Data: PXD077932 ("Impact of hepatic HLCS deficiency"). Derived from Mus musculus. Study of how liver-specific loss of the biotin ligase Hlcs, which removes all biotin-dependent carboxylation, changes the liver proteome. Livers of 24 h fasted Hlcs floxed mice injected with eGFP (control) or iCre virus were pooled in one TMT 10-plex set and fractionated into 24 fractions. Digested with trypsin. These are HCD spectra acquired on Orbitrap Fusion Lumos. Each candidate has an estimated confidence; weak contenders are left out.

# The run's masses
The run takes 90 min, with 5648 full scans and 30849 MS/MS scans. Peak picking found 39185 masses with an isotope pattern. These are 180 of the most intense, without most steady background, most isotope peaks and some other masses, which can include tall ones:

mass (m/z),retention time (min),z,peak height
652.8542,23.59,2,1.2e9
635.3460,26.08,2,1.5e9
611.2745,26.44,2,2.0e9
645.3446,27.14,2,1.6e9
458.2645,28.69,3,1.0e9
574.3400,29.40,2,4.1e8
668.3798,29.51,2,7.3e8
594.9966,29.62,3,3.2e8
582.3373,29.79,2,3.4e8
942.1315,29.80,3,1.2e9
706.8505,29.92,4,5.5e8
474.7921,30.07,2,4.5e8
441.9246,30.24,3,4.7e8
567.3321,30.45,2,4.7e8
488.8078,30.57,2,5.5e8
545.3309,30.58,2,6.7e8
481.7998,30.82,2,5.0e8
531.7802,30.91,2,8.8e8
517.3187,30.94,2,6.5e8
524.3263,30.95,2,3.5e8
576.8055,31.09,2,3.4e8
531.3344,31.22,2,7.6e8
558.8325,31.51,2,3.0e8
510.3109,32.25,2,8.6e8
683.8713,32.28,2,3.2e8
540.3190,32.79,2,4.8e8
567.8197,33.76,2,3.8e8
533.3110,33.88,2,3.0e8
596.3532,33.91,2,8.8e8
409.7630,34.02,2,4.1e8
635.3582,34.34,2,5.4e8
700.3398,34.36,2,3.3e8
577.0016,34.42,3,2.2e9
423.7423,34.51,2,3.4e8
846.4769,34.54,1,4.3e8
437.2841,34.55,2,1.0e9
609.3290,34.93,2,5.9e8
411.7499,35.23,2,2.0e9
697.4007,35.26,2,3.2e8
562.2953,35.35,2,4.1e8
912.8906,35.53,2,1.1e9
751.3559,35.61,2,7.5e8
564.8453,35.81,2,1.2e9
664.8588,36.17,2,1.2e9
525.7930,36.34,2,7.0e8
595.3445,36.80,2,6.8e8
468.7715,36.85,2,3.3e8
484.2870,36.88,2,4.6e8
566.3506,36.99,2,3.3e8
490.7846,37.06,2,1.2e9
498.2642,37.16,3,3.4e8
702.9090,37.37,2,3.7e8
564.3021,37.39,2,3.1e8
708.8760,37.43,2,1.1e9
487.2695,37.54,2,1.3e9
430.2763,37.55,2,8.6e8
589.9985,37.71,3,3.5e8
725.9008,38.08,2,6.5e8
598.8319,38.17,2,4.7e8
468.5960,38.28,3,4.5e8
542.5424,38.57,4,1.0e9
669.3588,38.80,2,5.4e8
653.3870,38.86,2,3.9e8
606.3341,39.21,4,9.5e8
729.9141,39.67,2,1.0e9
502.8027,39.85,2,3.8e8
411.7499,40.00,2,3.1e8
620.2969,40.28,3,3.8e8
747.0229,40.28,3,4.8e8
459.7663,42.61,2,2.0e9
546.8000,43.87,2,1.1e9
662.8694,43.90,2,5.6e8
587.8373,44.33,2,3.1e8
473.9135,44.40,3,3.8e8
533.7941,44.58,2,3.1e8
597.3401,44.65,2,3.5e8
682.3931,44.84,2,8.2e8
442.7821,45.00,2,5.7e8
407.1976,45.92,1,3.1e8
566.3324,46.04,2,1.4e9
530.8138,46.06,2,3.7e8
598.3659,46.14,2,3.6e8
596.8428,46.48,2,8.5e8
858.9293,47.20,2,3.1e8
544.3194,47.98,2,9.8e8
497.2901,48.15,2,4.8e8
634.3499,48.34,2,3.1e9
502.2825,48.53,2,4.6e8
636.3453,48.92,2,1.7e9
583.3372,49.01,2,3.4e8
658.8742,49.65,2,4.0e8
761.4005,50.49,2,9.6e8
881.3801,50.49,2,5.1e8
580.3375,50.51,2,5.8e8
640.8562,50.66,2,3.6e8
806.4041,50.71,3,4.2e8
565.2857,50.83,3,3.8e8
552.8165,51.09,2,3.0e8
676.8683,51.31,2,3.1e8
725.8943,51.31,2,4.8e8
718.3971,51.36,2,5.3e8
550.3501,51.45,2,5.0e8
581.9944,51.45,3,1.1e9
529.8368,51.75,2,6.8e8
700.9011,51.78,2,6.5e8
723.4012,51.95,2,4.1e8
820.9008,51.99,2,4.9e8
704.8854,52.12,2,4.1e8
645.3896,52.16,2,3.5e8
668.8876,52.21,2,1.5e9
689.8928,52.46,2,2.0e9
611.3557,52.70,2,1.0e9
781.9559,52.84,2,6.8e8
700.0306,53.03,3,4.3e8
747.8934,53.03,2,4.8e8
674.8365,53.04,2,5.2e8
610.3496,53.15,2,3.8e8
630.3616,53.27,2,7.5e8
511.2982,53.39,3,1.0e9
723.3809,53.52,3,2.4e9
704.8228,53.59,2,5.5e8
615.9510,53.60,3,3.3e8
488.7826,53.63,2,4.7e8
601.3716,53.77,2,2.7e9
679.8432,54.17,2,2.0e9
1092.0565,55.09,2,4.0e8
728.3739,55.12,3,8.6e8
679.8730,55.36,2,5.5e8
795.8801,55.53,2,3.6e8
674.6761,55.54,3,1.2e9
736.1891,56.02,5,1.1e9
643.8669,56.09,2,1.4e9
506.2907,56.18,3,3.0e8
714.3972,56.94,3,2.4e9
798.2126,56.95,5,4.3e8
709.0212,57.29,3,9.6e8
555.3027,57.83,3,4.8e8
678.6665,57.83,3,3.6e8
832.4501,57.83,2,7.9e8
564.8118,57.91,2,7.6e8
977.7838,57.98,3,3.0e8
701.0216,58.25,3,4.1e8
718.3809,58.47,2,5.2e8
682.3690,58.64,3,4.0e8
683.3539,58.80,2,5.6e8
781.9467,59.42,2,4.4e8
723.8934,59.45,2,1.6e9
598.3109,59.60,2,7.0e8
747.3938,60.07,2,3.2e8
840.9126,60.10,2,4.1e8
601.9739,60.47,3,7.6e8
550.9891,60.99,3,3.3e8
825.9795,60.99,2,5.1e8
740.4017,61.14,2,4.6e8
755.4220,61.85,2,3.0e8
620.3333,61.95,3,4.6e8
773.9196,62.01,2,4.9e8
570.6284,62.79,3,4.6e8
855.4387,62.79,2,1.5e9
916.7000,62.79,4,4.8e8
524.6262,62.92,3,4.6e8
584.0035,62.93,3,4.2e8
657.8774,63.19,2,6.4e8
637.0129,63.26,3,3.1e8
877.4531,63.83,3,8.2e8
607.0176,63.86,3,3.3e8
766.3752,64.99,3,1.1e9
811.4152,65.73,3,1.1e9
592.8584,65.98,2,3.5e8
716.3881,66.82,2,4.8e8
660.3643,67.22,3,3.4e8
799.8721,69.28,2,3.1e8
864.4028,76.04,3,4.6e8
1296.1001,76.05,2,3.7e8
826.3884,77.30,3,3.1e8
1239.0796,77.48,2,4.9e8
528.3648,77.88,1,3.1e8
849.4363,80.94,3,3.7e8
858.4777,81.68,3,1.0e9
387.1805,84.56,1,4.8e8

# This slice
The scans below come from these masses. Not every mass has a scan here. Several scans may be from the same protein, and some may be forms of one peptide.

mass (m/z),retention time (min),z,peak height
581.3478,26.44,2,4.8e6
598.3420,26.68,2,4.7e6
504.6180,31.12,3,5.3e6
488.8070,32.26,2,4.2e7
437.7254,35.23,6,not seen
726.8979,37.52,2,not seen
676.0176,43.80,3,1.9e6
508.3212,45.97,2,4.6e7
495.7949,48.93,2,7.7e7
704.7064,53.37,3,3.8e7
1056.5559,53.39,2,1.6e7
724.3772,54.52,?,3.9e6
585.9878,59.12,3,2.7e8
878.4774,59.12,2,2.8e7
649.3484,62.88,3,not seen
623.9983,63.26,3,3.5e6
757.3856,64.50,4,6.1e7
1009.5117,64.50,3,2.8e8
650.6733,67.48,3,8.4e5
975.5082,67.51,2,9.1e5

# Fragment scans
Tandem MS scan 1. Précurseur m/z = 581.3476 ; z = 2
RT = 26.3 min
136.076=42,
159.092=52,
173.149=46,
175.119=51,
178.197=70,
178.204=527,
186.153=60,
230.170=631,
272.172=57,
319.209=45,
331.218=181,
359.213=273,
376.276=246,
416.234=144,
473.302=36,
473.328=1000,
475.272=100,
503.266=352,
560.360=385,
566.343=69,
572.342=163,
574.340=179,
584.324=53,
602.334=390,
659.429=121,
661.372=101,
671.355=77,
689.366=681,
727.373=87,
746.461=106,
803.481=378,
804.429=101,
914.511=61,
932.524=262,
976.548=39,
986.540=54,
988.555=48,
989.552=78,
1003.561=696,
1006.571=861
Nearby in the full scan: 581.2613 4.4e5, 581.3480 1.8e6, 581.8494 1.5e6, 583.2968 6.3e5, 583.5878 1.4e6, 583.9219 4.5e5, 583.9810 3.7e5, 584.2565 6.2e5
First choice: (tmt)-EGSVSPK(tmt) (0.99)
Source protein: Thioredoxin-related transmembrane protein 4 (Tmx4, Q8C0L0)
Explained peaks:
376.28	y1 +K(tmt)
473.33	y2 +P
560.36	y3 +S
659.43	y4 +V
746.46	y5 +S
803.48	y6 +G
359.21	b1 +(tmt)-E
416.23	b2 +G
503.27	b3 +S
602.33	b4 +V
689.37	b5 +S
584.32	b4-H2O
671.36	b5-H2O
331.22	a1
475.27	a3
574.34	a4
661.37	a5
572.34	p-H2O++
230.17	tag ion

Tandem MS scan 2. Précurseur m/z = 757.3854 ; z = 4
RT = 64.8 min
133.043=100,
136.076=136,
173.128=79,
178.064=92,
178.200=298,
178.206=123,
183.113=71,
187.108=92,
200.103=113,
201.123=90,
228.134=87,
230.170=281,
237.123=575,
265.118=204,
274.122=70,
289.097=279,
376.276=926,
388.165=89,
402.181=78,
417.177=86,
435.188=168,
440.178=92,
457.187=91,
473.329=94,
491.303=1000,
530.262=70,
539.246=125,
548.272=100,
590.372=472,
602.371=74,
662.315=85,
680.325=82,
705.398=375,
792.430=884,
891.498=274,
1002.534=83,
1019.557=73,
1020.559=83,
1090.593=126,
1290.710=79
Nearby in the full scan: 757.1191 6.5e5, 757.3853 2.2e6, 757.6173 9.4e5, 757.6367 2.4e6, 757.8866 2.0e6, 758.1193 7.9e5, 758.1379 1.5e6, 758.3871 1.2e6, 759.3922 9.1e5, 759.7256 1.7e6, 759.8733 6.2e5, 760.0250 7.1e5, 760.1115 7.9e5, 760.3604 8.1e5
First choice: TYSTINPTDGSVIC(cam)QVSLAQVSDVDK(tmt) (0.90)
Source protein: Cytosolic 10-formyltetrahydrofolate dehydrogenase (Aldh1l1, Q8R0Y6)
Explained peaks:
376.28	y1 +K(tmt)
491.30	y2 +D
590.37	y3 +V
705.40	y4 +D
792.43	y5 +S
891.50	y6 +V
1019.56	y7 +Q
1090.59	y8 +A
1290.71	y10 +SL
265.12	b2 +TY
680.33	b6
1002.53	y7-NH3
435.19	b4-H2O
548.27	b5-H2O
662.32	b6-H2O
237.12	a2
173.13	internal SL-CO
183.11	internal SL-H2O
187.11	internal SV
200.10	internal AQ
201.12	internal SL
228.13	internal IN
274.12	internal IC(cam)
289.10	internal C(cam)Q
388.17	internal C(cam)QV
402.18	internal IC(cam)Q
133.04	imm(C(cam))
136.08	imm(Y)
230.17	tag ion
1020.56	y7 isotope

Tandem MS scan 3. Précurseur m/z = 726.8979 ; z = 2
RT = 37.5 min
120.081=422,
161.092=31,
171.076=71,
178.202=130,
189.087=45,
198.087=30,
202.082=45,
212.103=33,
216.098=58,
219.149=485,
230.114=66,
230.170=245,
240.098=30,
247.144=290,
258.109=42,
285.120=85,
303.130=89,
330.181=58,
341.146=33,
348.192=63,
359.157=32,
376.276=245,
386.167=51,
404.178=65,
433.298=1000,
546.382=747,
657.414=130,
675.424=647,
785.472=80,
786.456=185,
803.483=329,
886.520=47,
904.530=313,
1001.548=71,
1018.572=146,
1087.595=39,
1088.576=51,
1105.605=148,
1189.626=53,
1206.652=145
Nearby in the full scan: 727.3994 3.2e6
First choice: FVTSNTQELGK(tmt) (0.99)
Source protein: Serrate RNA effector molecule homolog (Srrt, Q99MR6)
Explained peaks:
376.28	y1 +K(tmt)
433.30	y2 +G
546.38	y3 +L
675.42	y4 +E
803.48	y5 +Q
904.53	y6 +T
1018.57	y7 +N
1105.61	y8 +S
1206.65	y9 +T
247.14	b2 +FV
348.19	b3 +T
657.41	y4-H2O
785.47	y5-H2O
786.46	y5-NH3
886.52	y6-H2O
1001.55	y7-NH3
1087.60	y8-H2O
1088.58	y8-NH3
1189.63	y9-NH3
330.18	b3-H2O
219.15	a2
161.09	internal TS-CO
171.08	internal TS-H2O
189.09	internal TS
198.09	internal NT-H2O
202.08	internal SN
212.10	internal TQ-H2O
216.10	internal NT
230.11	internal TQ
240.10	internal QE-H2O
258.11	internal QE
285.12	internal TSN-H2O
303.13	internal TSN
341.15	internal TQE-H2O
359.16	internal TQE
404.18	internal TSNT
120.08	imm(F)
230.17	tag ion

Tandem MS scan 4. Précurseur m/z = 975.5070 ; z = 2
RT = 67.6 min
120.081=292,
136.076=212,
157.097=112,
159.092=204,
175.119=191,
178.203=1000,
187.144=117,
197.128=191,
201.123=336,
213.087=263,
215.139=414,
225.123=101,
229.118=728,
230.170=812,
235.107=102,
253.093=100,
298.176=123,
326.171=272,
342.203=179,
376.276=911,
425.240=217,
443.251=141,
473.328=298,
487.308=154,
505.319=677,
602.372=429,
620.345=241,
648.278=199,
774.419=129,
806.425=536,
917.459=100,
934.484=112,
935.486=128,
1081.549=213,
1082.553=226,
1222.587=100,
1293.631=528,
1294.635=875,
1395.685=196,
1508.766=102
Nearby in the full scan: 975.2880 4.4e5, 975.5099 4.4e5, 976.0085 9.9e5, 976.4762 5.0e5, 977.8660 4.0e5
First choice: VELTITPDFQWDEK(tmt) (0.99)
Source protein: U5 small nuclear ribonucleoprotein 200 kDa helicase (Snrnp200, Q6P4T2)
Explained peaks:
376.28	y1 +K(tmt)
505.32	y2 +E
620.35	y3 +D
806.43	y4 +W
934.48	y5 +Q
1081.55	y6 +F
1293.63	y8 +PD
229.12	b2 +VE
342.20	b3 +L
443.25	b4 +T
487.31	y2-H2O
917.46	y5-NH3
425.24	b4-H2O
201.12	a2
187.14	internal LT-CO
197.13	internal LT-H2O
213.09	internal PD
215.14	internal LT
120.08	imm(F)
159.09	imm(W)
230.17	tag ion
935.49	y5 isotope
1082.55	y6 isotope

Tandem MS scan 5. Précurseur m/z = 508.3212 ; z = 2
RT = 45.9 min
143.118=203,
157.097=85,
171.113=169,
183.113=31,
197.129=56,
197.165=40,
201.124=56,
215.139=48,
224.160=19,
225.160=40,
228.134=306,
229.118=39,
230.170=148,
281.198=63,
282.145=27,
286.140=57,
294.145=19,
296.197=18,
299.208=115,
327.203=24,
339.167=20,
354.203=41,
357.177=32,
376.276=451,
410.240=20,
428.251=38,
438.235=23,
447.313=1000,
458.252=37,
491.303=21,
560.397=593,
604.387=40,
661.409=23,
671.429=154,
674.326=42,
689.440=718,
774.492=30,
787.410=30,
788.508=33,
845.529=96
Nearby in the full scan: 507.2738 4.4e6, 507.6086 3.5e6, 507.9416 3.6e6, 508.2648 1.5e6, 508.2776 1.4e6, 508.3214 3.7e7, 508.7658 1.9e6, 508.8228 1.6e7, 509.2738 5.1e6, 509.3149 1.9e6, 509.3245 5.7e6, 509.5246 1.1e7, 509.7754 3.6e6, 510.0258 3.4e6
First choice: GLGVEIAK(tmt) (0.99)
Source protein: Ubiquitin-like modifier-activating enzyme 1 (Uba1, Q02053) (or a close relative)
Explained peaks:
376.28	y1 +K(tmt)
447.31	y2 +A
560.40	y3 +I
689.44	y4 +E
788.51	y5 +V
845.53	y6 +G
171.11	b2 +GL
228.13	b3 +G
327.20	b4 +V
671.43	y4-H2O
438.24	b5-H2O
143.12	a2
299.21	a4
157.10	internal GV
201.12	internal VE-CO
229.12	internal VE
286.14	internal GVE
230.17	tag ion

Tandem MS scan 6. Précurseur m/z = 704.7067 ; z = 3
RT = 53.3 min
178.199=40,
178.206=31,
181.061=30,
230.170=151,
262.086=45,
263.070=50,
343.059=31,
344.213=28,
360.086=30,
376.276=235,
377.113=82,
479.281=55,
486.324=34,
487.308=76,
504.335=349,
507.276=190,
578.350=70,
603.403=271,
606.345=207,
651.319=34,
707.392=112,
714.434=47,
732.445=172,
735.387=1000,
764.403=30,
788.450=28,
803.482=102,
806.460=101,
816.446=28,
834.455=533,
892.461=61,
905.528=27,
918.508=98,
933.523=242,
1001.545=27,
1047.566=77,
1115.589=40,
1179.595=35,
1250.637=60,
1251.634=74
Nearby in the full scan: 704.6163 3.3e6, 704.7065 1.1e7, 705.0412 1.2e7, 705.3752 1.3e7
First choice: (tmt)-GGYVEVVNM(ox)DAEVQK(tmt) (0.99)
Source protein: Alanine aminotransferase 1 (Gpt, Q8QZR5)
Explained peaks:
376.28	y1 +K(tmt)
504.34	y2 +Q
603.40	y3 +V
732.45	y4 +E
803.48	y5 +A
918.51	y6 +D
1179.60	y8 +NM(ox)
344.21	b2 +(tmt)-GG
507.28	b3 +Y
606.35	b4 +V
735.39	b5 +E
834.46	b6 +V
933.52	b7 +V
1047.57	b8 +N
486.32	y2-H2O
487.31	y2-NH3
714.43	y4-H2O
1001.55	y7-CH4SO
1115.59	y8-CH4SO
816.45	b6-H2O
479.28	a3
578.35	a4
707.39	a5
806.46	a6
905.53	a7
262.09	internal NM(ox)
263.07	internal M(ox)D
377.11	internal NM(ox)D
230.17	tag ion

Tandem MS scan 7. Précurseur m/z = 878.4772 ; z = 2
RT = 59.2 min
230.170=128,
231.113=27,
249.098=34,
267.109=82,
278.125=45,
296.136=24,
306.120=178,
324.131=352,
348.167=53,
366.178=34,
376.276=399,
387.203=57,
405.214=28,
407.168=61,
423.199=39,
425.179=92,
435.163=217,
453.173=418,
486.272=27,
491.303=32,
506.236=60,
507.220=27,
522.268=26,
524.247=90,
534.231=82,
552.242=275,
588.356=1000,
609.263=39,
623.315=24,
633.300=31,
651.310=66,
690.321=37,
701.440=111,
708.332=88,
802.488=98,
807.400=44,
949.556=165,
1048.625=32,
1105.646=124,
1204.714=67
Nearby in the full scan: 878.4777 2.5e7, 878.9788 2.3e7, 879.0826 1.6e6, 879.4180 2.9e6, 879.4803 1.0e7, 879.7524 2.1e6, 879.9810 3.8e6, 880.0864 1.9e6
First choice: EGHEVVGVFTIPDK(tmt) (0.99)
Source protein: Cytosolic 10-formyltetrahydrofolate dehydrogenase (Aldh1l1, Q8R0Y6)
Explained peaks:
376.28	y1 +K(tmt)
491.30	y2 +D
588.36	y3 +P
701.44	y4 +I
802.49	y5 +T
949.56	y6 +F
1048.63	y7 +V
1105.65	y8 +G
1204.71	y9 +V
324.13	b3 +EGH
453.17	b4 +E
552.24	b5 +V
651.31	b6 +V
708.33	b7 +G
807.40	b8 +V
306.12	b3-H2O
435.16	b4-H2O
534.23	b5-H2O
633.30	b6-H2O
690.32	b7-H2O
296.14	a3
425.18	a4
524.25	a5
623.32	a6
249.10	internal HE-H2O
267.11	internal HE
348.17	internal HEV-H2O
366.18	internal HEV
405.21	internal GVFT
423.20	internal GHEV
230.17	tag ion

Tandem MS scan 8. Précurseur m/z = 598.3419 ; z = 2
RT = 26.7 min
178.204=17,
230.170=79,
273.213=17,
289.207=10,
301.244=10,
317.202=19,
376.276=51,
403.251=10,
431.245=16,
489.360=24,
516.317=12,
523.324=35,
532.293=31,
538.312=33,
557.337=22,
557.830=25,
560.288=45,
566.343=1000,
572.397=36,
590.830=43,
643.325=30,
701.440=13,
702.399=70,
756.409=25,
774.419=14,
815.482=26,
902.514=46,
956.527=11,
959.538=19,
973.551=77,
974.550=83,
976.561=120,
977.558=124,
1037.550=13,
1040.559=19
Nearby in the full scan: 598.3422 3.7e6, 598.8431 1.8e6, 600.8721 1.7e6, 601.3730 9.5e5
First choice: (tmt)-SGGEM(ox)LK(tmt) (0.90)
Source protein: HEAT repeat-containing protein 5B (Heatr5b, Q8C547)
Explained peaks:
376.28	y1 +K(tmt)
489.36	y2 +L
317.20	b1 +(tmt)-S
431.25	b3 +GG
560.29	b4 +E
572.40	y3-CH4SO
701.44	y4-CH4SO
815.48	y6-CH4SO
643.33	b5-CH4SO
756.41	b6-CH4SO
289.21	a1
403.25	a3
532.29	a4
566.34	p-CH4SO++
230.17	tag ion

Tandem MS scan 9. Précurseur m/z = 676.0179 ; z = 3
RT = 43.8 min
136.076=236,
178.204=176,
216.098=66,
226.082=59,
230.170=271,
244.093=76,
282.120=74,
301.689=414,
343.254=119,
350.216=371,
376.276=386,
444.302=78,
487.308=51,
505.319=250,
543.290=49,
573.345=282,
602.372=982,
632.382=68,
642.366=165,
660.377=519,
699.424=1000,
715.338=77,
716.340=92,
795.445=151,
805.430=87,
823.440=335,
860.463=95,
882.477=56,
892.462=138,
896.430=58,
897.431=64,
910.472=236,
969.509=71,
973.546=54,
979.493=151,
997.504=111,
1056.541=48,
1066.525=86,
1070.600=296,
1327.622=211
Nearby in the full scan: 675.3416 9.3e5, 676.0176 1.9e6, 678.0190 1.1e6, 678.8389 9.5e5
First choice: (tmt)-LTESYSSSQDPPEK(tmt) (0.99)
Source protein: Ubiquitin-like modifier-activating enzyme 1 (Uba1, Q02053) (or a close relative)
Explained peaks:
376.28	y1 +K(tmt)
505.32	y2 +E
602.37	y3 +P
301.69	y3++
699.42	y4 +P
350.22	y4++
343.25	b1 +(tmt)-L
444.30	b2 +T
573.35	b3 +E
660.38	b4 +S
823.44	b5 +Y
910.47	b6 +S
997.50	b7 +S
1327.62	b10 +SQD
487.31	y2-H2O
642.37	b4-H2O
805.43	b5-H2O
892.46	b6-H2O
979.49	b7-H2O
1066.53	b8-H2O
632.38	a4
795.45	a5
882.48	a6
969.51	a7
216.10	internal SQ
244.09	internal QD
136.08	imm(Y)
230.17	tag ion

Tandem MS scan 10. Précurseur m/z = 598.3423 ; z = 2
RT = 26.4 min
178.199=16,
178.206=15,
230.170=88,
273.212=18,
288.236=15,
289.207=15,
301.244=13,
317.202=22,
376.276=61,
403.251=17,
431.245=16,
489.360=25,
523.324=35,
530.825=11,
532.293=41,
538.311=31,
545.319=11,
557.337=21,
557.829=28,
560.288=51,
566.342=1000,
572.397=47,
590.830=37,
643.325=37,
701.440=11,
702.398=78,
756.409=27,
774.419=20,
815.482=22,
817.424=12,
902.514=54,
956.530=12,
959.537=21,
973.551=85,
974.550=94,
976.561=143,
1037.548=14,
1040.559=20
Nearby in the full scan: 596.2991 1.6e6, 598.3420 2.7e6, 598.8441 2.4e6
The same precursor as scan 8 and at about the same time. Shared peaks include scan 8's b1, b3, b4, y1 and y2.
First choice: (tmt)-SGGEM(ox)LK(tmt) (0.90)
Source protein: HEAT repeat-containing protein 5B (Heatr5b, Q8C547)
Explained peaks:
376.28	y1 +K(tmt)
489.36	y2 +L
317.20	b1 +(tmt)-S
431.25	b3 +GG
560.29	b4 +E
572.40	y3-CH4SO
701.44	y4-CH4SO
815.48	y6-CH4SO
643.33	b5-CH4SO
756.41	b6-CH4SO
289.21	a1
403.25	a3
532.29	a4
566.34	p-CH4SO++
230.17	tag ion

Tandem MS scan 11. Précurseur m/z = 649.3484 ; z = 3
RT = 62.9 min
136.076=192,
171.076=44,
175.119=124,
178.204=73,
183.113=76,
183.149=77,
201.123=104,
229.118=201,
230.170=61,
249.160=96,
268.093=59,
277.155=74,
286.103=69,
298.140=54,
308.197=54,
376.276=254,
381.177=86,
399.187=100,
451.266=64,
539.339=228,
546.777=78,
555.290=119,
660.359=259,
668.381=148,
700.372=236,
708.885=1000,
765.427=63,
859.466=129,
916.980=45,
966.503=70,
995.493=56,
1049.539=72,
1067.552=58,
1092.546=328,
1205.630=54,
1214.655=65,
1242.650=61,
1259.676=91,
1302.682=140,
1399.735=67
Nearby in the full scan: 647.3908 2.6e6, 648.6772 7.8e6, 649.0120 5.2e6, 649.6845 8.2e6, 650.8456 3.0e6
First choice: LDSTIPPLPFREEIYR (0.99)
Source protein: Fatty-acid amide hydrolase 1 (Faah, O08914)
Explained peaks:
175.12	y1 +R
451.27	y3 +IY
555.29	y8++
660.36	y10++ +PL
708.89	y11++ +P
765.43	y12++ +I
859.47	y14++ +ST
916.98	y15++ +D
229.12	b2 +LD
995.49	y7-NH3
1092.55	y8-NH3
546.78	y8-NH3++
1205.63	y9-NH3
1302.68	y10-NH3
1399.74	y11-NH3
700.37	y11-NH3++
298.14	b3-H2O
399.19	b4-H2O
201.12	a2
249.16	internal IY-CO
277.16	internal IY
308.20	internal IPP
136.08	imm(Y)

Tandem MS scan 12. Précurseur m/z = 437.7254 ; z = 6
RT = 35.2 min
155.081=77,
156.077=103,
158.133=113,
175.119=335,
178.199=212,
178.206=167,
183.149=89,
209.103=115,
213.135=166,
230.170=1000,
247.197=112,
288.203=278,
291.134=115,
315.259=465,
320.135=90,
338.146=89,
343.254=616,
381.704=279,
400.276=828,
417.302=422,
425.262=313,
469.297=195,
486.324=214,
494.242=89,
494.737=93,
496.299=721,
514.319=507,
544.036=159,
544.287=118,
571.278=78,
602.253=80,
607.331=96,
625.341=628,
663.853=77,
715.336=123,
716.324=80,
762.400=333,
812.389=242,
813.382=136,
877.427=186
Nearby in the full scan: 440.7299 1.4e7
First choice: (tmt)-IGNPLDRDTNHGPQN(deam)HEAHLR (0.75); alternatively (tmt)-IGNPLDRDTN(deam)HGPQNHEAHLR (0.15)
Too few site-determining ions to place the modification firmly.
Source protein: Cytosolic 10-formyltetrahydrofolate dehydrogenase (Aldh1l1, Q8R0Y6)
Explained peaks for the leading candidate:
175.12	y1 +R
288.20	y2 +L
425.26	y3 +H
213.14	y3++
496.30	y4 +A
625.34	y5 +E
762.40	y6 +H
381.70	y6++
877.43	y7 +N(deam)
343.25	b1 +(tmt)-I
400.28	b2 +G
514.32	b3 +N
607.33	y5-H2O
494.24	y8-H2O++
494.74	y8-NH3++
571.28	y10-H2O++
315.26	a1
486.32	a3
155.08	internal GP
209.10	internal AH
320.14	internal HEA-H2O
338.15	internal HEA
230.17	tag ion

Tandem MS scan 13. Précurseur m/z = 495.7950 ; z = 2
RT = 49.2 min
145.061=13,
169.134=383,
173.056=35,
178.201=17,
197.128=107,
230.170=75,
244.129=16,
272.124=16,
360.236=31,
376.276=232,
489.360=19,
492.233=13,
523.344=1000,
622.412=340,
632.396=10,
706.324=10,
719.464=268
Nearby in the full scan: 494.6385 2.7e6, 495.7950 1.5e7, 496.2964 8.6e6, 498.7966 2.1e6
First choice: DGVPVFK(tmt) (0.99)
Source protein: Cytosolic 10-formyltetrahydrofolate dehydrogenase (Aldh1l1, Q8R0Y6)
Explained peaks:
376.28	y1 +K(tmt)
523.34	y2 +F
622.41	y3 +V
719.46	y4 +P
360.24	y4++
173.06	b2 +DG
272.12	b3 +V
145.06	a2
244.13	a3
169.13	internal VP-CO
197.13	internal VP
230.17	tag ion

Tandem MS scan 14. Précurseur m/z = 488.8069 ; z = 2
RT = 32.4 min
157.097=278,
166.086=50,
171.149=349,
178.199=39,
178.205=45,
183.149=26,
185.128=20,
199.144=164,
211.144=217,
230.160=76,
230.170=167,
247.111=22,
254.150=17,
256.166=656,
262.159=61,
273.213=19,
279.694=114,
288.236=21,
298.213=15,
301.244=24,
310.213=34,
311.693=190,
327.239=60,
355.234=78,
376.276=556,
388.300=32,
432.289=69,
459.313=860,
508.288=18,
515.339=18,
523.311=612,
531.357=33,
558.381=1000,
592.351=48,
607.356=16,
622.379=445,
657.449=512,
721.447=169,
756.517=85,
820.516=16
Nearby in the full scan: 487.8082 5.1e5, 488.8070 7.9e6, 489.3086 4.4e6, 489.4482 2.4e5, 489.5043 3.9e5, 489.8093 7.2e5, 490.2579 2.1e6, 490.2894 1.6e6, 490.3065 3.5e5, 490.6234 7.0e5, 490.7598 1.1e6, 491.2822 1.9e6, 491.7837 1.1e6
First choice: GVVVVM(ox)K(tmt) (0.99)
Source protein: Large ribosomal subunit protein eL28 (Rpl28, P41105)
Explained peaks:
376.28	y1 +K(tmt)
523.31	y2 +M(ox)
622.38	y3 +V
721.45	y4 +V
820.52	y5 +V
157.10	b2 +GV
256.17	b3 +V
355.23	b4 +V
459.31	y2-CH4SO
558.38	y3-CH4SO
657.45	y4-CH4SO
756.52	y5-CH4SO
327.24	a4
298.21	internal VVV
230.17	tag ion

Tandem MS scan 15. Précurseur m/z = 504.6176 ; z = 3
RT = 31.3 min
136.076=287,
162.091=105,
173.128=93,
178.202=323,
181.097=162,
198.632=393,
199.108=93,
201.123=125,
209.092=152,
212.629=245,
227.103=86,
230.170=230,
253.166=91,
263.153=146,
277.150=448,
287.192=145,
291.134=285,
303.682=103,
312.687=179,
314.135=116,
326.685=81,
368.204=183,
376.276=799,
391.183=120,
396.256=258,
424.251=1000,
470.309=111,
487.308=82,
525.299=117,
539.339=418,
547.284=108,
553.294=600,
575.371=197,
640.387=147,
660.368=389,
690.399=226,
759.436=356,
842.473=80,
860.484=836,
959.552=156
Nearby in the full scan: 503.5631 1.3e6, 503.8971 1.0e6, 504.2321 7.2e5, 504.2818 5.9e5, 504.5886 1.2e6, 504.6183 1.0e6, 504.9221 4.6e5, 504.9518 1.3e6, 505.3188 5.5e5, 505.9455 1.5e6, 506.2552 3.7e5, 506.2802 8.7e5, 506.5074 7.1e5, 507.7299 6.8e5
First choice: (tmt)-GHEVTVLRPSTS (0.99)
Source protein: UDP-glucuronosyltransferase (Ugt2b36, Q3UEP4)
Explained peaks:
391.18	y4
547.28	y5 +R
660.37	y6 +L
759.44	y7 +V
860.48	y8 +T
959.55	y9 +V
287.19	b1 +(tmt)-G
424.25	b2 +H
212.63	b2++
553.29	b3 +E
277.15	b3++
326.69	b4++ +V
842.47	y8-H2O
368.20	b5-H2O++
396.26	a2
525.30	a3
173.13	internal VT-CO
201.12	internal VT
470.31	internal TVLR
230.17	tag ion

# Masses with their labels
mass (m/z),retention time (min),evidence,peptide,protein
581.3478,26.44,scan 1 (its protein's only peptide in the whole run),(tmt)-EGSVSPK(tmt),Tmx4 (rests on one peptide)
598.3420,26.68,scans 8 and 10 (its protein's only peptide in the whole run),(tmt)-SGGEM(ox)LK(tmt),Heatr5b (rests on one peptide)
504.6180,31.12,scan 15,(tmt)-GHEVTVLRPSTS,Ugt2b36
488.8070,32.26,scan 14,GVVVVM(ox)K(tmt),Rpl28
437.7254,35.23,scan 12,(tmt)-IGNPLDRDTNHGPQN(deam)HEAHLR (site uncertain),Aldh1l1
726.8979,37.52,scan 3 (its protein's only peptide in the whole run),FVTSNTQELGK(tmt),Srrt (rests on one peptide)
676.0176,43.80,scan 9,(tmt)-LTESYSSSQDPPEK(tmt),Uba1 (or a close relative)
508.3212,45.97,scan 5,GLGVEIAK(tmt),Uba1 (or a close relative)
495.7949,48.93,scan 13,DGVPVFK(tmt),Aldh1l1
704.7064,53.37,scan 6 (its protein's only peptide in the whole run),(tmt)-GGYVEVVNM(ox)DAEVQK(tmt),Gpt (rests on one peptide)
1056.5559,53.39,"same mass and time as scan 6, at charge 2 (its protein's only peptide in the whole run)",(tmt)-GGYVEVVNM(ox)DAEVQK(tmt),Gpt (rests on one peptide)
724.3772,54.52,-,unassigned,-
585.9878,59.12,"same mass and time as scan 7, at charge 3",EGHEVVGVFTIPDK(tmt),Aldh1l1
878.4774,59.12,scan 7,EGHEVVGVFTIPDK(tmt),Aldh1l1
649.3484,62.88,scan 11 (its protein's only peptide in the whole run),LDSTIPPLPFREEIYR,Faah (rests on one peptide)
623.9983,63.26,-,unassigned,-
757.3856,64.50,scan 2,TYSTINPTDGSVIC(cam)QVSLAQVSDVDK(tmt),Aldh1l1
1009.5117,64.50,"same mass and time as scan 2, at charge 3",TYSTINPTDGSVIC(cam)QVSLAQVSDVDK(tmt),Aldh1l1
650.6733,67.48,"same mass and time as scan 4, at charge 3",VELTITPDFQWDEK(tmt),Snrnp200
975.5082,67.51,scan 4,VELTITPDFQWDEK(tmt),Snrnp200

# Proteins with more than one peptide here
- Scans 2, 7, 12 and 13: 4 peptides of Cytosolic 10-formyltetrahydrofolate dehydrogenase (Aldh1l1, Q8R0Y6). These scans cover residues 22-35, 49-55, 438-463 and 736-756 of its 902 residues.
- Scans 5 and 9: 2 peptides of Ubiquitin-like modifier-activating enzyme 1 (Uba1, Q02053). These scans cover residues 82-89 and 614-627 of its 1058 residues. Each could also come from a close relative.